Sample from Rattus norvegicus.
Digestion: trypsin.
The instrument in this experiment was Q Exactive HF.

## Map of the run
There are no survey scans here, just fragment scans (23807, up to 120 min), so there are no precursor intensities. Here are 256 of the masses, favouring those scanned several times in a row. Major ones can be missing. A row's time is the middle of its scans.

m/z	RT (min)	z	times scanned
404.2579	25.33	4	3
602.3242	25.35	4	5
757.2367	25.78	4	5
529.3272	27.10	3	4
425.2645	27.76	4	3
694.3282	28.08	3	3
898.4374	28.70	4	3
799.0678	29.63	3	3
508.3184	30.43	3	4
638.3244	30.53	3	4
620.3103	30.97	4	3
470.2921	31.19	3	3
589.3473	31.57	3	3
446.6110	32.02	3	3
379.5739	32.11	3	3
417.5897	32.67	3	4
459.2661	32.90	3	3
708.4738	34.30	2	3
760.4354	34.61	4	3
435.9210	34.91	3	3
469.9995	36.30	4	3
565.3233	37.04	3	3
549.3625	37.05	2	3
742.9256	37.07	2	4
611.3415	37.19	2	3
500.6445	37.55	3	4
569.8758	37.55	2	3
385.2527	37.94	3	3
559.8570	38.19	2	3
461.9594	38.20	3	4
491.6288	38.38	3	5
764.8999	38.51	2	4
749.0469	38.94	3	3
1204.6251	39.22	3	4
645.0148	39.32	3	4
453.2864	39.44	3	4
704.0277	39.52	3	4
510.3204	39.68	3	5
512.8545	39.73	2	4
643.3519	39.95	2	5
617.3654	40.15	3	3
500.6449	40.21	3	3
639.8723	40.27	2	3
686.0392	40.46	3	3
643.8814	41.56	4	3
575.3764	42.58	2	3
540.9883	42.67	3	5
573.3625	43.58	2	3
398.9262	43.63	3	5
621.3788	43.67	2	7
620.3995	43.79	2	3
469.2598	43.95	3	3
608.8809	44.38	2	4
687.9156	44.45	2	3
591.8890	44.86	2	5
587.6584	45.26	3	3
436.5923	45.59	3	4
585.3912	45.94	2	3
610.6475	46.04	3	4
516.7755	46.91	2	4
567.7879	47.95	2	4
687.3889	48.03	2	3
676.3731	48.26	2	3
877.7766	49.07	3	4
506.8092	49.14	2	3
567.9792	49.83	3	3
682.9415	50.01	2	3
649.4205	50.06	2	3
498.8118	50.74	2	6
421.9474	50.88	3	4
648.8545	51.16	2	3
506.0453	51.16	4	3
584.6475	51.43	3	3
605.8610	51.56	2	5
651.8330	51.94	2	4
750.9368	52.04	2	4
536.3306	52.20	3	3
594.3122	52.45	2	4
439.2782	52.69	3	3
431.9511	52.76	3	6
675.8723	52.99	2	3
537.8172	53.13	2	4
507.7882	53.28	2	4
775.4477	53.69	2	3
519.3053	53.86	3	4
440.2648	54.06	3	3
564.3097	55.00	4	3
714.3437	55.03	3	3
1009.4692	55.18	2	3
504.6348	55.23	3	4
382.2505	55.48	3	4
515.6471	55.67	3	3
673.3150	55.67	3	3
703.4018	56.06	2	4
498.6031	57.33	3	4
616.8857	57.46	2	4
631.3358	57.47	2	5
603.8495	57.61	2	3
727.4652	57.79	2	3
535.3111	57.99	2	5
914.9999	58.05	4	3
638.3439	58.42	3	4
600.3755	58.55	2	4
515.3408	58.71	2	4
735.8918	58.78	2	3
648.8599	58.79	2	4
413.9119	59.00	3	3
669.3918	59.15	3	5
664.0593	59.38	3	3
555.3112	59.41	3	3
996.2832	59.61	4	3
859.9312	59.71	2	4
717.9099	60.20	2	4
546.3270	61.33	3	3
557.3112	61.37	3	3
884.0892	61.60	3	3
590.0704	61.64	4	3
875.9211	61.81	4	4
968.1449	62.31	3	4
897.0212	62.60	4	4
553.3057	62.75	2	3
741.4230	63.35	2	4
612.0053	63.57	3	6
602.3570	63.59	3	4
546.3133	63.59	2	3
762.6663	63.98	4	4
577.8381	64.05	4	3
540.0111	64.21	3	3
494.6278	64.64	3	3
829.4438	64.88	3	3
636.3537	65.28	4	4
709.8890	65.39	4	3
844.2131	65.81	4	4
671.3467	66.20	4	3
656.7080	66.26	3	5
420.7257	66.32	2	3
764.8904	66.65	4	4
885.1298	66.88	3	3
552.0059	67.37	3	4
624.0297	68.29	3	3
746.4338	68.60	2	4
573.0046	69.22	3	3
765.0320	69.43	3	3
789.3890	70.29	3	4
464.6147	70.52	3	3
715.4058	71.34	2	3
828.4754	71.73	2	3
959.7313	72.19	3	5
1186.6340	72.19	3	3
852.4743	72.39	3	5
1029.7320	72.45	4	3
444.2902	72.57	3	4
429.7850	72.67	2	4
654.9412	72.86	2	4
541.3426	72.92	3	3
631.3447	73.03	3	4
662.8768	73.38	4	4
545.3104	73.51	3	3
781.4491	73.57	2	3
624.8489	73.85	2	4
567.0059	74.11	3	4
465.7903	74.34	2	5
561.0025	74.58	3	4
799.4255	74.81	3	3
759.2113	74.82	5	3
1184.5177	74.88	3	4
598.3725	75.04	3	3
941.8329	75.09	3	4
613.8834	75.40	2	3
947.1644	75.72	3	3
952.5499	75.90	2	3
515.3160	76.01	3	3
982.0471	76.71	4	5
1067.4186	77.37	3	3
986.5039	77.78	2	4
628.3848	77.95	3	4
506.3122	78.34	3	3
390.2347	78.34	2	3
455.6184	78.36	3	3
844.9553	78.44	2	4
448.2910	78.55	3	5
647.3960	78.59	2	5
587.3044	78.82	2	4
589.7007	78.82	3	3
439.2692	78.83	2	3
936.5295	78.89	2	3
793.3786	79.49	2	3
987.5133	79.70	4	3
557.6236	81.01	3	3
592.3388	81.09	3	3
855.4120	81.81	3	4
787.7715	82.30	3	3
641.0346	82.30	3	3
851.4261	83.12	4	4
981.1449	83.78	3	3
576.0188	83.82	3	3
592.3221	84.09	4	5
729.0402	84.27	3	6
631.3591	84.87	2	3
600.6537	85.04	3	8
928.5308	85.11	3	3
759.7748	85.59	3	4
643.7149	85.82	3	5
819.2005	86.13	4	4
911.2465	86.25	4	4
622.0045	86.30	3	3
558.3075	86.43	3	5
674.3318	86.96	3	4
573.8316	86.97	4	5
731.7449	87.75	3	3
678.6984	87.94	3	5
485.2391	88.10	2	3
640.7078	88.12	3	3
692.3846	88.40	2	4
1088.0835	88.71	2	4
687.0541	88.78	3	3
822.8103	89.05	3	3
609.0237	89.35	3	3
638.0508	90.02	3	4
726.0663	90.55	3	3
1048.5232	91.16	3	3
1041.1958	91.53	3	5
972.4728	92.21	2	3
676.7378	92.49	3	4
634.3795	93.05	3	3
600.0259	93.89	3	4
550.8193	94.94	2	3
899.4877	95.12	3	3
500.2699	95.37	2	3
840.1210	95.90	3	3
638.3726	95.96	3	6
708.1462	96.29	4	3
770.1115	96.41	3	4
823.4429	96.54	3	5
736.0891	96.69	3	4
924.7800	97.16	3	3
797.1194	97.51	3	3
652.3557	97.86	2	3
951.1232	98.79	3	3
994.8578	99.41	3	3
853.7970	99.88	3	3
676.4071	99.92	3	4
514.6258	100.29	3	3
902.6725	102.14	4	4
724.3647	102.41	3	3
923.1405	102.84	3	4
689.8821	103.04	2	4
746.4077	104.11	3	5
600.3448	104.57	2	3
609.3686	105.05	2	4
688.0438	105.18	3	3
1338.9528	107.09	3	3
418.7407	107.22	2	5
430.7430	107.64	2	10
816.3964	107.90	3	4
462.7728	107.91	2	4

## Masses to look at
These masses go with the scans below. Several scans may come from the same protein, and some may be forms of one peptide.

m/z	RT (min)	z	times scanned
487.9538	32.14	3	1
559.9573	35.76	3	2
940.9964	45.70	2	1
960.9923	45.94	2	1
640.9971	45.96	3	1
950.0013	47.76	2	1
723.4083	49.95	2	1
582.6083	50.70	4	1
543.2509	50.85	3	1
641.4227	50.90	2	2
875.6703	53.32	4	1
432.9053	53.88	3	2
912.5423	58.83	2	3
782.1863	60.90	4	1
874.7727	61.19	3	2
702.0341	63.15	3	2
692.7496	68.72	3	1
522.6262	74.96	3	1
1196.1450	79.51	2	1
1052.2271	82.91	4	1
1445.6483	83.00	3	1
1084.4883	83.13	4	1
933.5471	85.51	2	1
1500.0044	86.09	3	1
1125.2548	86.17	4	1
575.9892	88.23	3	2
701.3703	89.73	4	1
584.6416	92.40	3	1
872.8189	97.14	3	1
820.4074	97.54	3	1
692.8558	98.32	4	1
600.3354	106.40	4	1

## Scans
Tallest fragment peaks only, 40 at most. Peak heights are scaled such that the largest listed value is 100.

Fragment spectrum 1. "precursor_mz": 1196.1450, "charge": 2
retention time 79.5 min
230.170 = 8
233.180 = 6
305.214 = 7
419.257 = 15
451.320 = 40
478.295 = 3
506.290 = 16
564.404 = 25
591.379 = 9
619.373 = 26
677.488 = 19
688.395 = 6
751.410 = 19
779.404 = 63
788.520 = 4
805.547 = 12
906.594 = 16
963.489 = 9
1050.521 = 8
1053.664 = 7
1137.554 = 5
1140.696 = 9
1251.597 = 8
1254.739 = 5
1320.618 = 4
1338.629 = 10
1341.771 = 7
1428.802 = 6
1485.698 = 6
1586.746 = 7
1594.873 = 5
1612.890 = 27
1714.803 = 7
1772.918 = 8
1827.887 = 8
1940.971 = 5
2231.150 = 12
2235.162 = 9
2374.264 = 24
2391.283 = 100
Proposed peptides:
- [TMTpro]-NSLC[Carbamidomethyl]PSSSNSFTQLLK[TMTpro] [99%]
Protein: 26 kDa cell surface protein TAPA-1 (rCG_47614, A6HYA2)
Assignments: 2391.283 prec; 779.404 b4; 451.320 y1; 1612.890 y12; 619.373 b3; 564.404 y2; 751.410 a4; 677.488 y3; 506.290 b2; 906.594 y5; 419.257 b1; 805.547 y4; 1338.629 b10; 963.489 b6; 1140.696 y7; 591.379 a3; 1251.597 b9; 1827.887 b14; 1772.918 y13; 1050.521 b7; 1714.803 b13; 1053.664 y6; 1586.746 b12; 305.214 intact tag; 1341.771 y9; 1428.802 y10; 1485.698 b11; 1254.739 y8; 1137.554 b8; 1940.971 b15; 1594.873 y12-H2O; 1320.618 b10-H2O; 788.520 y4-NH3; 478.295 a2

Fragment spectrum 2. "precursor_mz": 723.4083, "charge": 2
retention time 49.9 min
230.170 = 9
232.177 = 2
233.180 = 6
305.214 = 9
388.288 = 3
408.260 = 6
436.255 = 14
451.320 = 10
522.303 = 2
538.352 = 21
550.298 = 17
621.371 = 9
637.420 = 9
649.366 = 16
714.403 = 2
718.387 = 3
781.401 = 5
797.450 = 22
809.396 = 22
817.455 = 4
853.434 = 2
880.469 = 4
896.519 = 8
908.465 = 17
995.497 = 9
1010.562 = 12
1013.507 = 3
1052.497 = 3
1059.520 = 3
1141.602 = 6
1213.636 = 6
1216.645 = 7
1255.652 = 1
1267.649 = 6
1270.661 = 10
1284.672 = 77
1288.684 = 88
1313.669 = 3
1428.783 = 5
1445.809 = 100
Proposed peptides:
- [TMTpro]-MNVC[Carbamidomethyl]VSK[TMTpro] [99%]
Protein: Heterogeneous nuclear ribonucleoprotein L (Hnrnpl, F1LQ48)
Assignments: 1445.809 prec; 809.396 b4; 797.450 y4; 538.352 y2; 550.298 b2; 908.465 b5; 649.366 b3; 436.255 b1; 1010.562 y6; 451.320 y1; 305.214 intact tag; 637.420 y3; 995.497 b6; 621.371 a3; 896.519 y5; 408.260 a1; 781.401 a4; 880.469 a5; 714.403 prec-H2O++; 522.303 a2

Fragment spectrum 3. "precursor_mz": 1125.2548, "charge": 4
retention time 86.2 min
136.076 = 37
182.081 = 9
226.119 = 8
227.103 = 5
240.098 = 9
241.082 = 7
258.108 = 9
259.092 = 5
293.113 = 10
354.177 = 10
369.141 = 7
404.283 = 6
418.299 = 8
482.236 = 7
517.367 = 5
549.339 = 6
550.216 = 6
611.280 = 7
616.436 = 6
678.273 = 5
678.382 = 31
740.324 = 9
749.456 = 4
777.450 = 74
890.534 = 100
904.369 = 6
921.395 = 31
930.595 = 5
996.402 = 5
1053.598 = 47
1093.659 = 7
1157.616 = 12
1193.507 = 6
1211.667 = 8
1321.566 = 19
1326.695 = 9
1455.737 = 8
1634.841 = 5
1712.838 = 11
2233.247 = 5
Proposed peptides:
- [TMTpro]-LMEVLYASDEQEGQTEEPEVEEQTHDQQPQQQEEY [90%]
Protein: Microtubule-associated protein RP/EB family member 2 (Mapre2, Q3B8Q0)
Assignments: 890.534 b5; 777.450 b4; 1053.598 b6; 136.076 imm Y; 921.395 y7; 678.382 b3; 1712.838 b12; 354.177 int QQP; 293.113 y2-H2O; 1326.695 b9; 240.098 int EQ-H2O; 182.081 y1; 258.108 int EQ; 740.324 int PQQQEE; 226.119 int QP; 1211.667 b8; 1455.737 b10; 418.299 b1; 611.280 int PQQQE; 241.082 int EE-H2O; 482.236 int QQPQ; 904.369 y7-NH3; 549.339 b2; 550.216 y4-H2O; 259.092 int EE; 678.273 y5-H2O; 227.103 int EP; 749.456 a4

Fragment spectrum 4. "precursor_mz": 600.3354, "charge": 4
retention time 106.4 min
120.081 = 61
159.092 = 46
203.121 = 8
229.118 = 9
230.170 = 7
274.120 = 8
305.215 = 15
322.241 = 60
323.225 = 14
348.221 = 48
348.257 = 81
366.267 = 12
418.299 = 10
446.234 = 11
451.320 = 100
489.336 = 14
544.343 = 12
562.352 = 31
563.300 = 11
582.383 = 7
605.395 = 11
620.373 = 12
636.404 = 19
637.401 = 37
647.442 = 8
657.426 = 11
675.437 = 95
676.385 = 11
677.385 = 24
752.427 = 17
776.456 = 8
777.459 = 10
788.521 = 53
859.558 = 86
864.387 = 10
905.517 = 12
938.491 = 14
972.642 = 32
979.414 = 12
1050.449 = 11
Proposed peptides:
- [TMTpro]-LGSLIALMVEEGEDWK[TMTpro] [99%]
Protein: Ac1164 (Pdhx, Q7TQ85)
Assignments: 451.320 y1; 675.437 b4; 859.558 b6; 788.521 b5; 159.092 imm W; 637.401 y2; 972.642 b7; 562.352 b3; 752.427 y3; 305.215 intact tag; 938.491 y5; 620.373 y2-NH3; 544.343 b3-H2O; 657.426 b4-H2O; 418.299 b1; 229.118 int VE; 647.442 a4

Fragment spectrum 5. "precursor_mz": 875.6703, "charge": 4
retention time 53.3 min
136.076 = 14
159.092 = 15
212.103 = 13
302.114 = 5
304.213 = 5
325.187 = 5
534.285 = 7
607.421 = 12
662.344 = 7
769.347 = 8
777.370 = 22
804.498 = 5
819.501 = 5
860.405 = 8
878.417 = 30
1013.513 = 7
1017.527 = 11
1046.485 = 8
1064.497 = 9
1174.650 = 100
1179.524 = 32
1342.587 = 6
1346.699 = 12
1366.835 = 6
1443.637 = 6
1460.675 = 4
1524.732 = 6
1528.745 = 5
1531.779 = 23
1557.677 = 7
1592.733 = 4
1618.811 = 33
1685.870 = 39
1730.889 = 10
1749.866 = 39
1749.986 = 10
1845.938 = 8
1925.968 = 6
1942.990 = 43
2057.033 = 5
Proposed peptides:
- [TMTpro]-NDQDTWDYTNPNLSGQGDPGSNPN[Deamidated]K[TMTpro]R [99%]
Protein: Heterogeneous nuclear ribonucleoprotein L (Hnrnpl, F1LQ48)
Assignments: 1174.650 y8; 1942.990 y16; 1618.811 y13; 1179.524 b7; 878.417 b5; 1531.779 y12; 777.370 b4; 159.092 imm W; 136.076 imm Y; 212.103 int NP; 1346.699 y10; 607.421 y2; 1064.497 b6; 1845.938 y15; 1046.485 b6-H2O; 860.405 b5-H2O; 534.285 b2; 662.344 b3; 1557.677 b10; 1342.587 b8; 1443.637 b9; 1925.968 y16-NH3; 304.213 y2++; 2057.033 y17; 302.114 int WD; 819.501 y4; 325.187 int PNL

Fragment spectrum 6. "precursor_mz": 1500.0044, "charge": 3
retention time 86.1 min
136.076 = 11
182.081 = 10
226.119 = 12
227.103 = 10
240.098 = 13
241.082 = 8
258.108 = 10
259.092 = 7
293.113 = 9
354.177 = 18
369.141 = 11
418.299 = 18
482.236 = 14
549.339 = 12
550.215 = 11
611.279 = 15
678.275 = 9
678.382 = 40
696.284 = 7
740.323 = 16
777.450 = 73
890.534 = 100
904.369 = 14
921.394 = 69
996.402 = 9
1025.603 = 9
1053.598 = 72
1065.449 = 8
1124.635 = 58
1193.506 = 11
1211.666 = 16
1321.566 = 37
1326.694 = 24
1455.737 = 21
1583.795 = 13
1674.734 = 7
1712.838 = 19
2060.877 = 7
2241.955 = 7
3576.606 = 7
Same neutral mass as scan 3, in a different charge state and at about the same time. The peaks in common include that scan's b5, b6, b8, b9, b10, b12, y1 and y7.
Proposed peptides:
- [TMTpro]-LMEVLYASDEQEGQTEEPEVEEQTHDQQPQQQEEY [90%]
Protein: Microtubule-associated protein RP/EB family member 2 (Mapre2, Q3B8Q0)
Assignments: 890.534 b5; 777.450 b4; 1053.598 b6; 921.394 y7; 1124.635 b7; 678.382 b3; 1326.694 b9; 1455.737 b10; 1712.838 b12; 418.299 b1; 354.177 int QQP; 740.323 int PQQQEE; 1211.666 b8; 611.279 int PQQQE; 904.369 y7-NH3; 482.236 int QQPQ; 1583.795 b11; 240.098 int EQ-H2O; 226.119 int QP; 549.339 b2; 136.076 imm Y; 550.215 y4-H2O; 227.103 int EP; 258.108 int EQ; 182.081 y1; 678.275 y5-H2O; 293.113 y2-H2O; 1025.603 a6; 241.082 int EE-H2O; 259.092 int EE; 696.284 y5; 2241.955 y18

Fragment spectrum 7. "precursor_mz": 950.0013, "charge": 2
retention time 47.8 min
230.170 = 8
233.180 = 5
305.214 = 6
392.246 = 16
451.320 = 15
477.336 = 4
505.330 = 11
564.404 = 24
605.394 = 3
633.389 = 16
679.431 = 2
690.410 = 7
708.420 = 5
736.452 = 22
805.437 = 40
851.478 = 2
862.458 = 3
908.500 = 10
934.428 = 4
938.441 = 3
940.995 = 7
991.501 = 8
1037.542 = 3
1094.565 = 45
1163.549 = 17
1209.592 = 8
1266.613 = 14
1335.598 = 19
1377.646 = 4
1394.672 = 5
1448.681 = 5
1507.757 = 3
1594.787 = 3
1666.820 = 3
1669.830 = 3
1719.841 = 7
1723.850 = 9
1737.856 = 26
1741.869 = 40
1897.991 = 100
Proposed peptides:
- [TMTpro]-SIQGDGEGDGDLK[TMTpro] [99%]
Protein: Beta-soluble NSF attachment protein (Napb, P85969)
Assignments: 1094.565 y8; 805.437 b5; 564.404 y2; 736.452 y4; 1335.598 b11; 1163.549 b9; 392.246 b1; 633.389 b3; 451.320 y1; 1266.613 y10; 505.330 b2; 908.500 y6; 1209.592 y9; 991.501 b7; 690.410 b4; 940.995 prec-H2O++; 305.214 intact tag; 1448.681 b12; 1394.672 y11; 1377.646 y11-NH3; 477.336 a2; 862.458 b6; 1037.542 y7; 605.394 a3; 1507.757 y12; 679.431 y3; 851.478 y5

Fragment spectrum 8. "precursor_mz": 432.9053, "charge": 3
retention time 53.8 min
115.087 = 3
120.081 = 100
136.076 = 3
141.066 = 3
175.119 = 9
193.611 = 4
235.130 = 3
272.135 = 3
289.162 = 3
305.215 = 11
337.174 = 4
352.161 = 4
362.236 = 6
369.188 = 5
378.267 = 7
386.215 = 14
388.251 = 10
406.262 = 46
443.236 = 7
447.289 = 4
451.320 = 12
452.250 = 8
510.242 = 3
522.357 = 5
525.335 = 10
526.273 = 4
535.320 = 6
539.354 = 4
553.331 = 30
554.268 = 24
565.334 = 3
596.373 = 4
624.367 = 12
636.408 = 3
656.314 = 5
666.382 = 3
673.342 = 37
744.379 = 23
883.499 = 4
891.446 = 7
Proposed peptides:
- [TMTpro]-TFAFT[Dehydrated]GPNR [90%]
Protein: NADH dehydrogenase [ubiquinone] 1 alpha subcomplex subunit 9, mitochondrial (Ndufa9, Q5BK63)
Assignments: 120.081 imm F; 406.262 b1; 673.342 y6; 553.331 b2; 744.379 y7; 386.215 y3; 624.367 b3; 305.215 intact tag; 525.335 a2; 175.119 y1; 378.267 a1; 891.446 y8; 443.236 y4; 535.320 b2-H2O; 369.188 y3-NH3; 656.314 y6-NH3; 596.373 a3; 526.273 y5; 193.611 y3++; 337.174 y6++; 352.161 int T[Dehydrated]GPN; 272.135 y2-NH3; 289.162 y2; 141.066 int T[Dehydrated]G

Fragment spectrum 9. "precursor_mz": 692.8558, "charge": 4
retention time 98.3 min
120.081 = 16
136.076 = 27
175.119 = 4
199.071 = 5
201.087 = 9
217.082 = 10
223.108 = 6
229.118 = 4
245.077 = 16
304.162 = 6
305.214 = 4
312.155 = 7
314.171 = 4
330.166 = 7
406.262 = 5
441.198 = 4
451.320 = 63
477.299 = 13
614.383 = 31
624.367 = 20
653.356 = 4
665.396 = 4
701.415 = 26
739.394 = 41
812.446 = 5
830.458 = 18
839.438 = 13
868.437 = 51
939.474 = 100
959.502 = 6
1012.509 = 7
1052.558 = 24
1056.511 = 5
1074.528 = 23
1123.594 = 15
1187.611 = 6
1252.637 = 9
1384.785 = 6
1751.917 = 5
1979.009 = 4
Proposed peptides:
- [TMTpro]-TAFDEAIAELDTLN[Deamidated]EESYK[TMTpro] [99%]
Protein: 14-3-3 protein beta/alpha (Ywhab, P35213)
Assignments: 939.474 b6; 451.320 y1; 868.437 b5; 739.394 b4; 614.383 y2; 136.076 imm Y; 701.415 y3; 1052.558 b7; 1074.528 y6; 624.367 b3; 830.458 y4; 245.077 int DE; 120.081 imm F; 1123.594 b8; 477.299 b2; 217.082 int DT; 201.087 int EA; 1252.637 b9; 312.155 int LDT-H2O; 330.166 int LDT; 1187.611 y7; 959.502 y5; 1056.511 y6-H2O; 199.071 int DT-H2O; 812.446 y4-H2O; 406.262 b1; 305.214 intact tag; 314.171 int EAI; 229.118 int LD

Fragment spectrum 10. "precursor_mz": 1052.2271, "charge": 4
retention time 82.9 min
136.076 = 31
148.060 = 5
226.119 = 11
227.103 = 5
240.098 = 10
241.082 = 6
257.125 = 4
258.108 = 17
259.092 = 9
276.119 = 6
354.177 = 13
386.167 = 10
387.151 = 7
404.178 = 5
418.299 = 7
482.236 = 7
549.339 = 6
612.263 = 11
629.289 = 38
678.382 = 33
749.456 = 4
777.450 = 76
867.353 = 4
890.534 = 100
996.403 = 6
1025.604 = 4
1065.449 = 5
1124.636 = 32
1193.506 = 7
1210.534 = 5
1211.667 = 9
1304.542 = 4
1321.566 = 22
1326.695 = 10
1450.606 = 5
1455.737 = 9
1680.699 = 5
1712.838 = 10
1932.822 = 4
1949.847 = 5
Relative to scan 3, this peptide measures about 292.11 Da lighter. Shared peaks include that scan's b2, b3, b4, b5, b8, b9, b10 and b12. Shifted by that mass: that scan's y7 to 629.289 (y5 here).
Proposed peptides:
- [TMTpro]-LMEVLYASDEQEGQTEEPEVEEQTHDQQPQQQE [90%]
Protein: Microtubule-associated protein RP/EB family member 2 (Mapre2, Q3B8Q0)
Assignments: 890.534 b5; 777.450 b4; 629.289 y5; 678.382 b3; 1124.636 b7; 136.076 imm Y; 258.108 y2-H2O; 354.177 int QQP; 612.263 y5-NH3; 226.119 int QP; 1712.838 b12; 1326.695 b9; 386.167 y3-H2O; 259.092 y2-NH3; 1455.737 b10; 1211.667 b8; 418.299 b1; 482.236 int QQPQ; 387.151 y3-NH3; 276.119 y2; 549.339 b2; 404.178 y3; 1949.847 y16; 148.060 y1; 227.103 int EP; 749.456 a4; 257.125 int QQ; 1932.822 y16-NH3

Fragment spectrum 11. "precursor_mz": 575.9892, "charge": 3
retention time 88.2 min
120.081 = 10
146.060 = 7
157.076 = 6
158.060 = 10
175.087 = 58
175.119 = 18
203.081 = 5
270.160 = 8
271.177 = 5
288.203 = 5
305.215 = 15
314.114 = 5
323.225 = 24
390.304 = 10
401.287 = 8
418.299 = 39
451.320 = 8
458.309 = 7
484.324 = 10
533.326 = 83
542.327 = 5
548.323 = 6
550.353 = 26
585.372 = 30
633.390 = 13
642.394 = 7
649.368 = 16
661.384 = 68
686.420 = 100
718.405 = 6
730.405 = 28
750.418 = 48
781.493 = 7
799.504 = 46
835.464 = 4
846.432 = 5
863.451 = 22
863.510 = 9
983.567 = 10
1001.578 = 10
Proposed peptides:
- [TMTpro]-LDQW[Oxidation]LTTM[Oxidation]LLR [90%]
Protein: Beta-soluble NSF attachment protein (Napb, P85969) (or a close relative)
Assignments: 686.420 y6-CH4SO; 533.326 b2; 661.384 b3; 750.418 y6; 799.504 y7-CH4SO; 418.299 b1; 585.372 y5-CH4SO; 863.451 b4; 175.119 y1; 649.368 y5; 305.215 intact tag; 633.390 a3; 1001.578 y8-CH4SO; 484.324 y4-CH4SO; 390.304 a1; 863.510 y7; 401.287 y3; 548.323 y4; 846.432 b4-NH3; 288.203 y2; 271.177 y2-NH3; 835.464 a4

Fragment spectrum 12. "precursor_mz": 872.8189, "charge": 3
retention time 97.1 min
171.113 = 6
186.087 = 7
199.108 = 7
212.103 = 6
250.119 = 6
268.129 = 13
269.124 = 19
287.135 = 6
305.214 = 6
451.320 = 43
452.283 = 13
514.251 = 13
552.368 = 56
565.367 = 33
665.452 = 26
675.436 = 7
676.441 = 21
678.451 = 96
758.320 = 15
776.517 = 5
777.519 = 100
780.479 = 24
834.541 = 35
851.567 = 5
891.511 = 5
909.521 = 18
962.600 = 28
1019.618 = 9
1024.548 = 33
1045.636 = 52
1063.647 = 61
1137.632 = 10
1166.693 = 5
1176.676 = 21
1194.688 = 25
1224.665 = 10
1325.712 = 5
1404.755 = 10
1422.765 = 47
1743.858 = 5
Proposed peptides:
- [TMTpro]-FLLVGQTMPTSLDEDLTK[TMTpro] [99%]
Protein: ubiquitinyl hydrolase 1 (Usp24, A0A8I6A2B7)
Assignments: 777.519 b4; 678.451 b3; 1063.647 b7; 552.368 y2; 1045.636 b7-H2O; 1422.765 y10; 451.320 y1; 834.541 b5; 565.367 b2; 1024.548 y6; 962.600 b6; 665.452 y3; 1194.688 b8; 780.479 y4; 1176.676 b8-H2O; 269.124 int GQT-H2O; 909.521 y5; 452.283 b1; 514.251 int PTSLD; 1404.755 y10-H2O; 1224.665 y8; 1137.632 y7; 186.087 int GQ; 199.108 int PT; 305.214 intact tag; 171.113 int PT-CO; 287.135 int GQT; 891.511 y5-H2O; 1166.693 a8; 1325.712 y9

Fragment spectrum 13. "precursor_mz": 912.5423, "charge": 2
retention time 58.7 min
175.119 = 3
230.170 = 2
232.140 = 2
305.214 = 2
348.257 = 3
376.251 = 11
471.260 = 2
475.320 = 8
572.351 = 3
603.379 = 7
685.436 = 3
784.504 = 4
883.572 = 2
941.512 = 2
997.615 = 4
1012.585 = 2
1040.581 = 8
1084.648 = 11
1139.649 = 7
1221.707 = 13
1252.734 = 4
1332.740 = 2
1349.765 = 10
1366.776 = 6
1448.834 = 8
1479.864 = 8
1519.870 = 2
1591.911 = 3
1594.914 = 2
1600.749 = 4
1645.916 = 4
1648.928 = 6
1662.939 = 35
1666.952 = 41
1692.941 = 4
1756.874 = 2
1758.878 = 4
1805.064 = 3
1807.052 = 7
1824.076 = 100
Proposed peptides:
- [TMTpro]-AVQHSNVVINLIGR [99%]
Protein: NADH dehydrogenase [ubiquinone] 1 alpha subcomplex subunit 9, mitochondrial (Ndufa9, Q5BK63)
Assignments: 1824.076 prec; 1221.707 y11; 376.251 b1; 1084.648 y10; 1349.765 y12; 1448.834 y13; 1040.581 b7; 1479.864 b11; 475.320 b2; 603.379 b3; 1139.649 b8; 1366.776 b10; 997.615 y9; 784.504 y7; 1252.734 b9; 685.436 y6; 175.119 y1; 572.351 y5; 348.257 a1; 941.512 b6; 305.214 intact tag; 1012.585 a7; 883.572 y8; 1332.740 y12-NH3; 232.140 y2

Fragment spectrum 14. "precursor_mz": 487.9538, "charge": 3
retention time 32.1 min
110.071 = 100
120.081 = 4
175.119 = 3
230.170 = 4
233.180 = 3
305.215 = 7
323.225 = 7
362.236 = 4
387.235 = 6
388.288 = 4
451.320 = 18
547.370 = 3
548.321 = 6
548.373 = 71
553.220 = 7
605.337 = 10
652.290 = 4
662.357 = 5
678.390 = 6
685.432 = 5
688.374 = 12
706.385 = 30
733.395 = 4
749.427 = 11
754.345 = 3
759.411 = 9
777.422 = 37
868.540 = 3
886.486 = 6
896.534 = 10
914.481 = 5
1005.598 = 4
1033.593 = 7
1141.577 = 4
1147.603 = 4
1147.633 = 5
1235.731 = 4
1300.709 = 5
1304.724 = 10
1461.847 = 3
Proposed peptides:
- [TMTpro]-GWGTAHPK[TMTpro] [99%]
Protein: Fibroblast growth factor receptor substrate 3 (Frs3, Q52RG8)
Assignments: 110.071 imm H; 548.373 y2; 777.422 b5; 706.385 b4; 451.320 y1; 688.374 b4-H2O; 749.427 a5; 896.534 y6-H2O; 605.337 b3; 759.411 b5-H2O; 305.215 intact tag; 886.486 a6; 548.321 b2; 678.390 a4; 914.481 b6; 685.432 y3; 362.236 b1; 1461.847 prec

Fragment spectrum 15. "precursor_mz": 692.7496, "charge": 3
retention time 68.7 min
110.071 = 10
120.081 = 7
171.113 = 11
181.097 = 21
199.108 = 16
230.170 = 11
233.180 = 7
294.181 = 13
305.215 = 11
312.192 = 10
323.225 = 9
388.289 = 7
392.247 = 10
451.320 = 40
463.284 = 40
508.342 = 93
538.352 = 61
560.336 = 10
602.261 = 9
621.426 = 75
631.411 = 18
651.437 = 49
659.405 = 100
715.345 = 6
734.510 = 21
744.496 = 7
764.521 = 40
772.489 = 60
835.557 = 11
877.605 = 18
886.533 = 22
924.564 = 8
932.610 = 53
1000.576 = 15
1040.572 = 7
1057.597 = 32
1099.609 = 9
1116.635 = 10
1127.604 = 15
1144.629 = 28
Proposed peptides:
- [TMTpro]-SAPVINNGSPTILGK[TMTpro] [99%]
Protein: Metastasis-associated protein MTA1 (Mta1, Q62599)
Assignments: 659.405 b4; 508.342 y2; 621.426 y3; 772.489 b5; 932.610 y6; 451.320 y1; 463.284 b2; 1057.597 b8; 1144.629 b9; 886.533 b6; 181.097 int PT-H2O; 734.510 y4; 631.411 a4; 199.108 int PT; 1000.576 b7; 1127.604 b9-NH3; 294.181 int PTI-H2O; 305.215 intact tag; 171.113 int LG; 835.557 y5; 1116.635 a9; 560.336 b3; 312.192 int PTI; 392.247 b1; 1040.572 b8-NH3; 744.496 a5

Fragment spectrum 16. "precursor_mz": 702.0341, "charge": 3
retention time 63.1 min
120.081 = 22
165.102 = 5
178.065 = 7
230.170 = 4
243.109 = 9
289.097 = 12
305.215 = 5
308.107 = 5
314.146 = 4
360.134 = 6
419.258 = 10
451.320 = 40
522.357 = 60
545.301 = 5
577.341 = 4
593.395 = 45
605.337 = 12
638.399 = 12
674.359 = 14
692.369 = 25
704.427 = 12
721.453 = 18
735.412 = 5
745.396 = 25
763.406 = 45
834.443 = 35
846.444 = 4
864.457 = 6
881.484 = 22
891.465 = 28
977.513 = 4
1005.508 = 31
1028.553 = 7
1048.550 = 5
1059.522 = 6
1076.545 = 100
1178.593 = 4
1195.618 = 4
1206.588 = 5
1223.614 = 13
Proposed peptides:
- [TMTpro]-NWSAAGNAFC[Carbamidomethyl]QAAK[TMTpro] [99%]
Protein: Beta-soluble NSF attachment protein (Napb, P85969)
Assignments: 1076.545 b8; 522.357 y2; 763.406 b4; 593.395 y3; 451.320 y1; 834.443 b5; 1005.508 b7; 891.465 b6; 745.396 b4-H2O; 692.369 b3; 881.484 y5; 120.081 imm F; 721.453 y4; 674.359 b3-H2O; 1223.614 b9; 704.427 y4-NH3; 289.097 int C[Carbamidomethyl]Q; 605.337 b2; 419.258 b1; 243.109 int AGN; 1028.553 y6; 1059.522 b8-NH3; 360.134 int C[Carbamidomethyl]QA; 864.457 y5-NH3; 1206.588 b9-NH3; 735.412 a4; 308.107 int FC[Carbamidomethyl]; 305.215 intact tag; 1048.550 a8; 314.146 int AAGN; 977.513 a7; 1195.618 a9; 577.341 a2

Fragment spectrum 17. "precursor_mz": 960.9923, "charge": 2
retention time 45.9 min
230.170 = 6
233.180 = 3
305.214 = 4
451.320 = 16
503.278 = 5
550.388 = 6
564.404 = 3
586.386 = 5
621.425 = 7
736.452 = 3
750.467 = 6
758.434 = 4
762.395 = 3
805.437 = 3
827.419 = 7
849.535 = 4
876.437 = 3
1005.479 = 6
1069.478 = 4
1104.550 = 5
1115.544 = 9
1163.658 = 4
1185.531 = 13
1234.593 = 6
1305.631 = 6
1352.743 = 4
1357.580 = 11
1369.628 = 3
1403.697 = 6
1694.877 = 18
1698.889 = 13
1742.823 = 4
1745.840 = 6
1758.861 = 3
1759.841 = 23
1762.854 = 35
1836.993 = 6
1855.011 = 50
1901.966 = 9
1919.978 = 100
Proposed peptides:
- [TMTpro]-SIQGDGEGDGDLK[TMTpro], carrying a sodium ion in place of a proton (+21.982 Da) at an undetermined site [40%]
- other [60%]
Protein: Beta-soluble NSF attachment protein (Napb, P85969), if the peptide is right
Assignments: 451.320 y1; 1185.531 b9; 1357.580 b11; 827.419 b5; 305.214 intact tag; 564.404 y2; 736.452 y4

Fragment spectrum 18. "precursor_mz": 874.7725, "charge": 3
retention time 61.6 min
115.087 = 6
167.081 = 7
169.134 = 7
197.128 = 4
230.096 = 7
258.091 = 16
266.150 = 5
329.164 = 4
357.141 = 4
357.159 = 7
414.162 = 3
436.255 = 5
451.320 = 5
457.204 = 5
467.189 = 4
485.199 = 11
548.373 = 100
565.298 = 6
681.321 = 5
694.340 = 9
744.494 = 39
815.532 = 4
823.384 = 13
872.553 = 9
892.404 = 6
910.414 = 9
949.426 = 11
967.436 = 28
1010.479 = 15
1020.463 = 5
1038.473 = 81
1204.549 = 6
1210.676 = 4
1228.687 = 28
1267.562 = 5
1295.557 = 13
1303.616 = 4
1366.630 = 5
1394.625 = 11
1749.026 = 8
Proposed peptides:
- [TMTpro]-MEEESGAPC[Carbamidomethyl]VPSGN[Deamidated]GAPVPK[TMTpro] [90%]
Protein: Heterogeneous nuclear ribonucleoprotein M (Hnrnpm, Q62826)
Assignments: 548.373 y2; 1038.473 b7; 744.494 y4; 1228.687 y10; 967.436 b6; 258.091 int PC[Carbamidomethyl]; 1010.479 a7; 823.384 b4; 1295.557 b9; 949.426 b6-H2O; 485.199 int PSGN[Deamidated]GA; 1394.625 b10; 910.414 b5; 872.553 y6; 694.340 b3; 169.134 int VP-CO; 357.159 int PC[Carbamidomethyl]V; 230.096 int PC[Carbamidomethyl]-CO; 565.298 b2; 892.404 b5-H2O; 451.320 y1; 1366.630 a10; 1020.463 b7-H2O; 436.255 b1; 1267.562 a9; 815.532 y5; 197.128 int VP; 1210.676 y10-H2O; 357.141 int PSGN[Deamidated]; 414.162 int PSGN[Deamidated]G

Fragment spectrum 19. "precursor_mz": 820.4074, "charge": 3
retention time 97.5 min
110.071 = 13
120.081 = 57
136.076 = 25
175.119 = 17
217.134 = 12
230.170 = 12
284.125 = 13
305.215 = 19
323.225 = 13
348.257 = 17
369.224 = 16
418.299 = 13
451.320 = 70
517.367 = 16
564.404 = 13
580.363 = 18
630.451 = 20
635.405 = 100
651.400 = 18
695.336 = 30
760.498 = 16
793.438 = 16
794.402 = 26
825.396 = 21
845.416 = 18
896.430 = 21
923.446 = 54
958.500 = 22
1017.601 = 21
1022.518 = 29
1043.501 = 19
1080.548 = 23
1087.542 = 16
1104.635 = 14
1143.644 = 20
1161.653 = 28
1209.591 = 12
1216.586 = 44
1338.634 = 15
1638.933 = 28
Proposed peptides:
- [TMTpro]-SGDMVEVVEEGTEGLWYVR [99%]
Protein: Guanine nucleotide exchange factor DBS (Mcf2l, Q63406)
Assignments: 923.446 b6; 695.336 b4; 1022.518 b7; 794.402 b5; 136.076 imm Y; 1080.548 y9; 305.215 intact tag; 175.119 y1; 793.438 y6; 1338.634 y11; 1209.591 y10

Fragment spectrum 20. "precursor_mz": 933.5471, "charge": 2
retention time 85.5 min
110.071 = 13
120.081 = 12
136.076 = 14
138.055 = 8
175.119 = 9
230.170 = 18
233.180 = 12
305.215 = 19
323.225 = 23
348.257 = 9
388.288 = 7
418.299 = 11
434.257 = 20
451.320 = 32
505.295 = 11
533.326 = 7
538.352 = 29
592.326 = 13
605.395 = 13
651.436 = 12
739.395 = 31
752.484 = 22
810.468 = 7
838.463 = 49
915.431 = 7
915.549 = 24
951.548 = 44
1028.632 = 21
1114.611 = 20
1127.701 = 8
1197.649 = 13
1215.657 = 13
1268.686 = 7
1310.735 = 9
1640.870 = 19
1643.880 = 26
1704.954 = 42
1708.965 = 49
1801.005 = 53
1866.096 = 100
Proposed peptides:
- [TMTpro]-EASFVLYTISK[TMTpro] [99%]
Protein: Ribosomal protein S6 kinase alpha-1 (Rps6ka1, Q63531)
Assignments: 1866.096 prec; 838.463 b5; 951.548 b6; 451.320 y1; 739.395 b4; 538.352 y2; 915.549 y5; 752.484 y4; 1028.632 y6; 1114.611 b7; 434.257 b1; 305.215 intact tag; 136.076 imm Y; 1215.657 b8; 592.326 b3; 1197.649 b8-H2O; 651.436 y3; 120.081 imm F; 505.295 b2; 1310.735 b9-H2O; 1127.701 y7; 810.468 a5

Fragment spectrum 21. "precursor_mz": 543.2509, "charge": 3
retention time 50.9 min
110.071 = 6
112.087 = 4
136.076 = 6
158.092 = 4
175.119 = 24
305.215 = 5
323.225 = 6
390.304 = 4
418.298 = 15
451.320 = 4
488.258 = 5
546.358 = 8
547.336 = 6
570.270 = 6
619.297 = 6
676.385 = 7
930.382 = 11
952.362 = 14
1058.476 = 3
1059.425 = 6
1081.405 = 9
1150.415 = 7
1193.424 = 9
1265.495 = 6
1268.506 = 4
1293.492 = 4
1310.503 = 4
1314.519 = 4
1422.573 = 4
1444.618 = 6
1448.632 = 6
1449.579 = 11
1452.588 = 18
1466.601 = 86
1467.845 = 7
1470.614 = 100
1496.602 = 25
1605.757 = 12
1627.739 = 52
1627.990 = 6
Proposed peptides:
- [TMTpro]-IEEAC[Carbamidomethyl]EMYTR with a sodium ion in place of a proton (+21.982 Da); the site is not settled [90%]
Protein: Beta-soluble NSF attachment protein (Napb, P85969)
Assignments: 1627.739 prec; 175.119 y1; 418.298 b1; 952.362 y7; 1193.424 y9-NH3; 1081.405 y8; 676.385 b3; 547.336 b2; 136.076 imm Y; 570.270 y4; 305.215 intact tag; 158.092 y1-NH3; 390.304 a1; 112.087 imm R-NH3; 1058.476 b6

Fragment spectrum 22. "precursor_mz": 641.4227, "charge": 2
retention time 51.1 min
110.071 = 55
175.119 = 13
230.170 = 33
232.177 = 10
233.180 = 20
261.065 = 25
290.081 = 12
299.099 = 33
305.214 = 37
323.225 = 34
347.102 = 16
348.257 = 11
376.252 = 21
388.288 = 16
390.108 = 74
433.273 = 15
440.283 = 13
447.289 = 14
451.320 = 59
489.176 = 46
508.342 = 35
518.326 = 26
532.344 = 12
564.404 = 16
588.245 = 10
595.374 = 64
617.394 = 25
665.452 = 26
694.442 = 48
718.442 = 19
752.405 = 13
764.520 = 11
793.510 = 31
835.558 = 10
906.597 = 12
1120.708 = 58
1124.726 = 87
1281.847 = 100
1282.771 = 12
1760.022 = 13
Proposed peptides:
- [TMTpro]-AAAVTLK[TMTpro] [99%]
Protein: Ac1164 (Pdhx, Q7TQ85)
Assignments: 1281.847 prec; 451.320 y1; 305.214 intact tag; 665.452 y3; 518.326 b3; 617.394 b4; 376.252 b1; 718.442 b5; 564.404 y2; 447.289 b2; 906.597 y6; 348.257 a1; 764.520 y4; 835.558 y5

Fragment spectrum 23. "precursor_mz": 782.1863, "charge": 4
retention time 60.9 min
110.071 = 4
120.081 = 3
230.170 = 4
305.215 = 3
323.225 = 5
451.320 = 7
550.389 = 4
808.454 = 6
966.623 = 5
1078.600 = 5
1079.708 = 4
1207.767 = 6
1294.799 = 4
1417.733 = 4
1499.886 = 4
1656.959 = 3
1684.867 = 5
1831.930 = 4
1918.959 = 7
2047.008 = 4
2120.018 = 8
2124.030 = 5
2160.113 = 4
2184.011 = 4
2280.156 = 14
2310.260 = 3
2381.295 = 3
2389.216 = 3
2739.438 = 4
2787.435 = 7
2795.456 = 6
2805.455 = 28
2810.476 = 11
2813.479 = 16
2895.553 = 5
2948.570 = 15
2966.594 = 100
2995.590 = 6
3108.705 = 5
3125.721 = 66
Proposed peptides:
- [TMTpro]-K[TMTpro]TQLQSFSQYVENRPEMK[TMTpro] [99%]
Protein: EH domain binding protein 1 (Ehbp1, F1LVX2)
Assignments: 3125.721 prec; 451.320 y1; 1918.959 y13; 1207.767 b5; 808.454 y4; 1078.600 y6; 966.623 b3; 1684.867 y11; 1831.930 y12; 2160.113 y15; 1079.708 b4; 1294.799 b6; 2047.008 y14; 1656.959 b9; 120.081 imm F; 2389.216 y17; 305.215 intact tag

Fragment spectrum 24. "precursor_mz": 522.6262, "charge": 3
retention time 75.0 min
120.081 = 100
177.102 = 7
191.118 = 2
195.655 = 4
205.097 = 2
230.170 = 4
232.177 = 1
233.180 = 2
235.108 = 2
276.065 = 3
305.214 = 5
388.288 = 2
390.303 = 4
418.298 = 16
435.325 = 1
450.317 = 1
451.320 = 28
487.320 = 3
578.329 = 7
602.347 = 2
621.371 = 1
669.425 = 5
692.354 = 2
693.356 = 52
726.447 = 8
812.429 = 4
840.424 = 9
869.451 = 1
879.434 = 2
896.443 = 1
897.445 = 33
Proposed peptides:
- [TMTpro]-IC[Carbamidomethyl]DFGFAK[TMTpro] [90%]
- [TMTpro]-LC[Carbamidomethyl]DFGFAK[TMTpro] [5%]
Protein: Ribosomal protein S6 kinase alpha-1 (Rps6ka1, Q63531)
Assignments, taking the likeliest candidate: 120.081 imm F; 693.356 b3; 897.445 b5; 451.320 y1; 418.298 b1; 840.424 b4; 726.447 y4; 177.102 int FG-CO; 578.329 b2; 669.425 y3; 305.214 intact tag; 812.429 a4; 390.303 a1; 276.065 int C[Carbamidomethyl]D; 205.097 int FG; 879.434 b5-H2O; 869.451 a5

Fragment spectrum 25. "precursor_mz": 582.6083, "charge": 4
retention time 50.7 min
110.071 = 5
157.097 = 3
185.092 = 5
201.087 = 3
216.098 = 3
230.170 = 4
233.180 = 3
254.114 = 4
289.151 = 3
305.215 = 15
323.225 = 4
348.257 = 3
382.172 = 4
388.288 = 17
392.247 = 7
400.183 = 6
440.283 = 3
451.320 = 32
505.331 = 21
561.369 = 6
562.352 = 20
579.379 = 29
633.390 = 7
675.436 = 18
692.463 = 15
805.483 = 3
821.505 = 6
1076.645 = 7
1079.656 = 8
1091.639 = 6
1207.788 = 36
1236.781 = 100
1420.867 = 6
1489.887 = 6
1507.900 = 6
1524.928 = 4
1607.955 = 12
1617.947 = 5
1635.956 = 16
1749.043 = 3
Proposed peptides:
- [TMTpro]-SIVAEK[TMTpro]PSSQLQK[TMTpro] [99%]
Protein: Endonuclease/exonuclease/phosphatase family domain-containing protein 1 (Eepd1, Q5XI74)
Assignments: 1236.781 b6; 451.320 y1; 579.379 y2; 505.331 b2; 562.352 y2-NH3; 675.436 b4; 1635.956 b10; 692.463 y3; 305.215 intact tag; 1607.955 a10; 392.247 b1; 633.390 int AEK[TMTpro]; 1507.900 b9; 1489.887 b9-H2O; 1091.639 y7; 400.183 int PSSQ; 561.369 y2-H2O; 1420.867 b8; 185.092 int PS; 1617.947 b10-H2O; 157.097 int PS-CO; 1749.043 b11; 201.087 int AE; 216.098 int SQ

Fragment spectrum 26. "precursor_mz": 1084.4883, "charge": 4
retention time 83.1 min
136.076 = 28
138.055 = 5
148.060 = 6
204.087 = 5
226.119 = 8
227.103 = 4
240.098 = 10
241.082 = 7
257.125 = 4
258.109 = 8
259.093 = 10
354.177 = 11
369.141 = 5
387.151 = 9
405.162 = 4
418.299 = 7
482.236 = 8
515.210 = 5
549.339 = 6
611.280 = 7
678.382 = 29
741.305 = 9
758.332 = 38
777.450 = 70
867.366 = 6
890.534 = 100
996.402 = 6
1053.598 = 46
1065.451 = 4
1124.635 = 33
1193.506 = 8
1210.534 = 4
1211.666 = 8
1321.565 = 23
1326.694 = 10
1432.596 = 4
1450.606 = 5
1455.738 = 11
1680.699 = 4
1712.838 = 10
Compared with scan 10, this peptide measures about 129.04 Da heavier. The peaks in common include scan 10's b4, b5, b7, b8, b9, b10, b12 and y1. Shifted by that mass: scan 10's y2 to 405.162 (y3 here), y5 to 758.332 (y6 here).
Proposed peptides:
- [TMTpro]-LMEVLYASDEQEGQTEEPEVEEQTHDQQPQQQEE [90%]
Protein: Microtubule-associated protein RP/EB family member 2 (Mapre2, Q3B8Q0)
Assignments: 890.534 b5; 777.450 b4; 1053.598 b6; 758.332 y6; 1124.635 b7; 678.382 b3; 136.076 imm Y; 1455.738 b10; 354.177 int QQP; 1326.694 b9; 259.093 y2-H2O; 1712.838 b12; 240.098 int EQ-H2O; 741.305 y6-NH3; 387.151 y3-H2O; 1211.666 b8; 258.109 int EQ; 226.119 int QP; 482.236 int QQPQ; 418.299 b1; 611.280 int PQQQE; 148.060 y1; 549.339 b2; 515.210 y4-H2O; 257.125 int QQ; 227.103 int EP; 405.162 y3

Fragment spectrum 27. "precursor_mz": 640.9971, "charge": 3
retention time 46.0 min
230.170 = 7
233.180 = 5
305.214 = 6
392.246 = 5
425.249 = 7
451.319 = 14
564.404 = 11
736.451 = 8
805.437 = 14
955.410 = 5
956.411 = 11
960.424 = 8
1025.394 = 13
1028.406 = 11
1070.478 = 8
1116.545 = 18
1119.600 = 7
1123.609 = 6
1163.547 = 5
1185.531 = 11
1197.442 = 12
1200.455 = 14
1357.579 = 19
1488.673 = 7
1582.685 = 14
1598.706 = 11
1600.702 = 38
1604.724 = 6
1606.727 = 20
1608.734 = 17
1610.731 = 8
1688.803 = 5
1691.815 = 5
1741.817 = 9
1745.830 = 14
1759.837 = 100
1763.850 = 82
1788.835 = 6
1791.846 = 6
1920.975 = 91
Proposed peptides:
- [TMTpro]-SIQGDGEGDGDLK[TMTpro] with a sodium ion in place of a proton (+21.982 Da) (unlocalised) [40%]
- other [60%]
Protein: Beta-soluble NSF attachment protein (Napb, P85969), if the peptide is right
Assignments: 1920.975 prec; 1357.579 b11; 1116.545 y8; 805.437 b5; 451.319 y1; 1185.531 b9; 564.404 y2; 736.451 y4; 305.214 intact tag; 392.246 b1

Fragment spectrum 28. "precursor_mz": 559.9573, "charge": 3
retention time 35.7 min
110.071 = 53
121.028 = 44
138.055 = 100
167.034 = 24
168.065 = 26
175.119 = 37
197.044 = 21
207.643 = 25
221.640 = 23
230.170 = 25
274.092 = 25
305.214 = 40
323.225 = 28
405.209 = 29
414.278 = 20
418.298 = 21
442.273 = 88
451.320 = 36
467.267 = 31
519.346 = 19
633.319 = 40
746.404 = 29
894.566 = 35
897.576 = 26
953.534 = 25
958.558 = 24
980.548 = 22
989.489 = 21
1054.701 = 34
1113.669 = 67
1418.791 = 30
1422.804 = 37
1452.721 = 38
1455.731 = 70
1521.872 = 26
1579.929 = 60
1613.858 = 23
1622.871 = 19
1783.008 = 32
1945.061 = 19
Proposed peptides:
- [TMTpro]-HVM[Oxidation]NELLDTER isolated at M+1 [99%]
Protein: Guanine nucleotide exchange factor DBS (Mcf2l, Q63406)
Assignments: 442.273 b1; 110.071 imm H; 633.319 y5; 305.214 intact tag; 175.119 y1; 405.209 y3; 746.404 y6; 221.640 b1++; 980.548 b6-CH4SO; 989.489 y8; 414.278 a1

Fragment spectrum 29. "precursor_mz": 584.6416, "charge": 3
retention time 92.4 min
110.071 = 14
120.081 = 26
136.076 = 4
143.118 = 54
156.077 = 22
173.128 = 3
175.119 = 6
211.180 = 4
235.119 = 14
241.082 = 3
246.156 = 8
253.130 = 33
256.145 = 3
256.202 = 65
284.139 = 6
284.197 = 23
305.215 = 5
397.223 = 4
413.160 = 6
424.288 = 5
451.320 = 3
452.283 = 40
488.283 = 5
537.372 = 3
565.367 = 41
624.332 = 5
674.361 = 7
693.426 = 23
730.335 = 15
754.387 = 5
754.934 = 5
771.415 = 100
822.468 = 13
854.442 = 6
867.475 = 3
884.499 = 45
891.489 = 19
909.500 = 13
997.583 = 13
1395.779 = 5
Proposed peptides:
- [TMTpro]-FIQESIFGLC[Carbamidomethyl]PH [99%]
Protein: Protein disulfide-isomerase A3 (Pdia3, P11598)
Assignments: 565.367 b2; 452.283 b1; 253.130 y2; 120.081 imm F; 693.426 b3; 156.077 y1; 891.489 b5-H2O; 730.335 y6; 235.119 y2-H2O; 110.071 imm H; 909.500 b5; 822.468 b4; 413.160 y3; 305.215 intact tag; 424.288 a1; 537.372 a2

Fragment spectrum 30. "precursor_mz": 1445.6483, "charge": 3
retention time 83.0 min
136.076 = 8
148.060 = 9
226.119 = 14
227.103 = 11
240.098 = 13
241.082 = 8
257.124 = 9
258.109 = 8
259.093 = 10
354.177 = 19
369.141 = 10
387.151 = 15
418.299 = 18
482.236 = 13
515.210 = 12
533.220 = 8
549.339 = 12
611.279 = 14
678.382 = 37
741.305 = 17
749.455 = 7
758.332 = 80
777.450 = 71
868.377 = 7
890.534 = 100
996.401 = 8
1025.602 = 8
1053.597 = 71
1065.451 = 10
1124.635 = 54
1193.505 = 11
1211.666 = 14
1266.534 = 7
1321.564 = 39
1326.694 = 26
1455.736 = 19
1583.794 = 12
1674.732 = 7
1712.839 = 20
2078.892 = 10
The same neutral mass as scan 26, at another charge and at about the same time. Shared peaks include scan 26's b6, b7, b8, b9, b10, b12, y1 and y6.
Proposed peptides:
- [TMTpro]-LMEVLYASDEQEGQTEEPEVEEQTHDQQPQQQEE [99%]
Protein: Microtubule-associated protein RP/EB family member 2 (Mapre2, Q3B8Q0)
Assignments: 890.534 b5; 758.332 y6; 777.450 b4; 1053.597 b6; 1124.635 b7; 678.382 b3; 1326.694 b9; 1712.839 b12; 1455.736 b10; 354.177 int QQP; 418.299 b1; 741.305 y6-NH3; 387.151 y3-H2O; 226.119 int QP; 611.279 int PQQQE; 1211.666 b8; 240.098 int EQ-H2O; 482.236 int QQPQ; 549.339 b2; 515.210 y4-H2O; 1583.794 b11; 227.103 int EP; 2078.892 y17; 259.093 y2-H2O; 148.060 y1; 257.124 int QQ; 533.220 y4; 1025.602 a6; 258.109 int EQ; 136.076 imm Y; 868.377 y7-H2O; 1266.534 y10; 749.455 a4

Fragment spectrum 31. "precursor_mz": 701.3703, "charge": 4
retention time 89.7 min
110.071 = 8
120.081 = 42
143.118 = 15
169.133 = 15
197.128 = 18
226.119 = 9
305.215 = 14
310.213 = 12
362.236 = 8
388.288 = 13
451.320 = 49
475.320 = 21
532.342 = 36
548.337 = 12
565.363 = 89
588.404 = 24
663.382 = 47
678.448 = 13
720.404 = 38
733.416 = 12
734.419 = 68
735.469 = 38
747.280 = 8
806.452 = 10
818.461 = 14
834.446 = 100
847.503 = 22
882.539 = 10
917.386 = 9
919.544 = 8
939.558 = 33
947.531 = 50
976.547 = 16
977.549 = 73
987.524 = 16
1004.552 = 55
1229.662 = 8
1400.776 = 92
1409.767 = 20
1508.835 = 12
Proposed peptides:
- [TMTpro]-GIGMGNLGPAGMGM[Oxidation]EGIGFGINK[TMTpro] [50%]
- [TMTpro]-GIGMGNLGPAGM[Oxidation]GMEGIGFGINK[TMTpro] [45%]
Protein: Heterogeneous nuclear ribonucleoprotein M (Hnrnpm, Q62826)
Assignments, taking the likeliest candidate: 834.446 b6; 565.363 y2; 1004.552 b8; 947.531 b7; 451.320 y1; 663.382 b4; 120.081 imm F; 720.404 b5; 735.469 y4; 532.342 b3; 939.558 y6; 475.320 b2; 987.524 b8-NH3; 305.215 intact tag; 678.448 y3; 548.337 y2-NH3; 806.452 a6; 882.539 y5; 226.119 int GPA; 362.236 b1; 1229.662 b11

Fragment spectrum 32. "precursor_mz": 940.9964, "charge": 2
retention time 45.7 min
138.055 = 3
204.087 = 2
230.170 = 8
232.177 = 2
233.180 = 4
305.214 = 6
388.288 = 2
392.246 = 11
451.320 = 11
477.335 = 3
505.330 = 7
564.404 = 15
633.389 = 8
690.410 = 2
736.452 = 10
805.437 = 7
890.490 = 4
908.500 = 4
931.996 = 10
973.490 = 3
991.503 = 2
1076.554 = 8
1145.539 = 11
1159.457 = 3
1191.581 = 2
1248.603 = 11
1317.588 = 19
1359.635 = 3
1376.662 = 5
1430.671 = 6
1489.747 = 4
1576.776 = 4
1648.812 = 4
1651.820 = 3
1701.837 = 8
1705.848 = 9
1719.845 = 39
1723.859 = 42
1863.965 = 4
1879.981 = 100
Relative to scan 7, the neutral mass is about 18.01 Da lighter. Recurring here: that scan's b2, b3, b4, b5, b7, y1, y2 and y4. Shifted by that mass: scan 7's b9 to 1145.539, b11 to 1317.588, b12 to 1430.671, y6 to 890.490, y8 to 1076.554.
Proposed peptides:
- [TMTpro]-SIQGDGEGD[Dehydrated]GDLK[TMTpro] [50%]
- [TMTpro]-SIQGDGE[Dehydrated]GDGDLK[TMTpro] [35%]
Protein: Beta-soluble NSF attachment protein (Napb, P85969)
Assignments, taking the likeliest candidate: 1317.588 b11; 564.404 y2; 392.246 b1; 451.320 y1; 1145.539 b9; 1248.603 y10; 736.452 y4; 931.996 prec-H2O++; 633.389 b3; 1076.554 y8; 505.330 b2; 805.437 b5; 305.214 intact tag; 1430.671 b12; 1376.662 y11; 1489.747 y12; 890.490 y6; 973.490 b7-H2O; 1359.635 y11-NH3; 477.335 a2; 991.503 b7; 1191.581 y9; 690.410 b4

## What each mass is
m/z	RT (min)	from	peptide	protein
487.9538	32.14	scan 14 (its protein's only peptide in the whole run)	[TMTpro]-GWGTAHPK[TMTpro]	Frs3 (rests on one peptide)
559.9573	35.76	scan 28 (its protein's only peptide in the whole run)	[TMTpro]-HVM[Oxidation]NELLDTER isolated at M+1	Mcf2l (rests on one peptide)
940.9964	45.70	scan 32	[TMTpro]-SIQGDGEGD[Dehydrated]GDLK[TMTpro] (site uncertain)	Napb
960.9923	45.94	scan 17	[TMTpro]-SIQGDGEGDGDLK[TMTpro] + a sodium ion in place of a proton (+21.982 Da) (site open) (only a guess)	Napb, if the peptide is right
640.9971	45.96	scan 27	[TMTpro]-SIQGDGEGDGDLK[TMTpro] plus a sodium ion in place of a proton (+21.982 Da), site not determined (only a guess)	Napb, if the peptide is right
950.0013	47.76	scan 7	[TMTpro]-SIQGDGEGDGDLK[TMTpro]	Napb
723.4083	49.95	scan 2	[TMTpro]-MNVC[Carbamidomethyl]VSK[TMTpro]	Hnrnpl
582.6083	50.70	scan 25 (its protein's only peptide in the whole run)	[TMTpro]-SIVAEK[TMTpro]PSSQLQK[TMTpro]	Eepd1 (rests on one peptide)
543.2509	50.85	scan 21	[TMTpro]-IEEAC[Carbamidomethyl]EMYTR and a sodium ion in place of a proton (+21.982 Da), position not fixed by the fragments	Napb
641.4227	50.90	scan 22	[TMTpro]-AAAVTLK[TMTpro]	Pdhx
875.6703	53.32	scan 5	[TMTpro]-NDQDTWDYTNPNLSGQGDPGSNPN[Deamidated]K[TMTpro]R	Hnrnpl
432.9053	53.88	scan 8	[TMTpro]-TFAFT[Dehydrated]GPNR	Ndufa9
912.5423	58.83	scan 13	[TMTpro]-AVQHSNVVINLIGR	Ndufa9
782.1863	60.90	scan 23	[TMTpro]-K[TMTpro]TQLQSFSQYVENRPEMK[TMTpro]	Ehbp1
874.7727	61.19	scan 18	[TMTpro]-MEEESGAPC[Carbamidomethyl]VPSGN[Deamidated]GAPVPK[TMTpro]	Hnrnpm
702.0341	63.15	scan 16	[TMTpro]-NWSAAGNAFC[Carbamidomethyl]QAAK[TMTpro]	Napb
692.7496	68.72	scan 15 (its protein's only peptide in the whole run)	[TMTpro]-SAPVINNGSPTILGK[TMTpro]	Mta1 (rests on one peptide)
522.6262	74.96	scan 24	[TMTpro]-IC[Carbamidomethyl]DFGFAK[TMTpro]	Rps6ka1
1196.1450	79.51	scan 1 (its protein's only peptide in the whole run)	[TMTpro]-NSLC[Carbamidomethyl]PSSSNSFTQLLK[TMTpro]	26 kDa cell surface protein TAPA-1 (A6HYA2) (rests on one peptide)
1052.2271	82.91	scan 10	[TMTpro]-LMEVLYASDEQEGQTEEPEVEEQTHDQQPQQQE	Mapre2
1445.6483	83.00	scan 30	[TMTpro]-LMEVLYASDEQEGQTEEPEVEEQTHDQQPQQQEE	Mapre2
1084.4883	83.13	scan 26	[TMTpro]-LMEVLYASDEQEGQTEEPEVEEQTHDQQPQQQEE	Mapre2
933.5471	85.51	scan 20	[TMTpro]-EASFVLYTISK[TMTpro]	Rps6ka1
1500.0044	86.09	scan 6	[TMTpro]-LMEVLYASDEQEGQTEEPEVEEQTHDQQPQQQEEY	Mapre2
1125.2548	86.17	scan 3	[TMTpro]-LMEVLYASDEQEGQTEEPEVEEQTHDQQPQQQEEY	Mapre2
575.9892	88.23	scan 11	[TMTpro]-LDQW[Oxidation]LTTM[Oxidation]LLR	Napb (or a close relative)
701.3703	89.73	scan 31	[TMTpro]-GIGMGNLGPAGMGM[Oxidation]EGIGFGINK[TMTpro] (site uncertain)	Hnrnpm
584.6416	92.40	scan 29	[TMTpro]-FIQESIFGLC[Carbamidomethyl]PH	Pdia3
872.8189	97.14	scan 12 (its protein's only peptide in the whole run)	[TMTpro]-FLLVGQTMPTSLDEDLTK[TMTpro]	Usp24 (rests on one peptide)
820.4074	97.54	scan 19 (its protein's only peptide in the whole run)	[TMTpro]-SGDMVEVVEEGTEGLWYVR	Mcf2l (rests on one peptide)
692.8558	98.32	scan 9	[TMTpro]-TAFDEAIAELDTLN[Deamidated]EESYK[TMTpro]	Ywhab
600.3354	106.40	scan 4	[TMTpro]-LGSLIALMVEEGEDWK[TMTpro]	Pdhx

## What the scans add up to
- Scans 2 and 5: 2 peptides of Heterogeneous nuclear ribonucleoprotein L (Hnrnpl, F1LQ48). These scans cover residues 275-300 and 483-489 of its 623 residues.
- Scans 3, 6, 10, 26 and 30: 3 peptides of Microtubule-associated protein RP/EB family member 2 (Mapre2, Q3B8Q0). These scans cover residues 292-326 of its 326 residues.
- Scans 4 and 22: 2 peptides of Ac1164 (Pdhx, Q7TQ85). These scans cover residues 12-27 and 322-328 of its 539 residues.
- Scans 7, 11, 16, 21 and 32: 4 peptides of Beta-soluble NSF attachment protein (Napb, P85969). These scans cover residues 38-47, 57-70, 271-281 and 285-297 of its 297 residues. 1 of the peptides could also come from a close relative. Scans 17 and 27 may belong here too.
- Scans 8 and 13: 2 peptides of NADH dehydrogenase [ubiquinone] 1 alpha subcomplex subunit 9, mitochondrial (Ndufa9, Q5BK63). These scans cover residues 119-132 and 262-270 of its 377 residues.
- Scans 18 and 31: 2 peptides of Heterogeneous nuclear ribonucleoprotein M (Hnrnpm, Q62826). These scans cover residues 18-37 and 283-305 of its 690 residues.
- Scans 19 and 28: 2 peptides of Guanine nucleotide exchange factor DBS (Mcf2l, Q63406). These scans cover residues 635-645 and 1078-1096 of its 1149 residues.
- Scans 20 and 24: 2 peptides of Ribosomal protein S6 kinase alpha-1 (Rps6ka1, Q63531). These scans cover residues 511-521 and 555-562 of its 735 residues.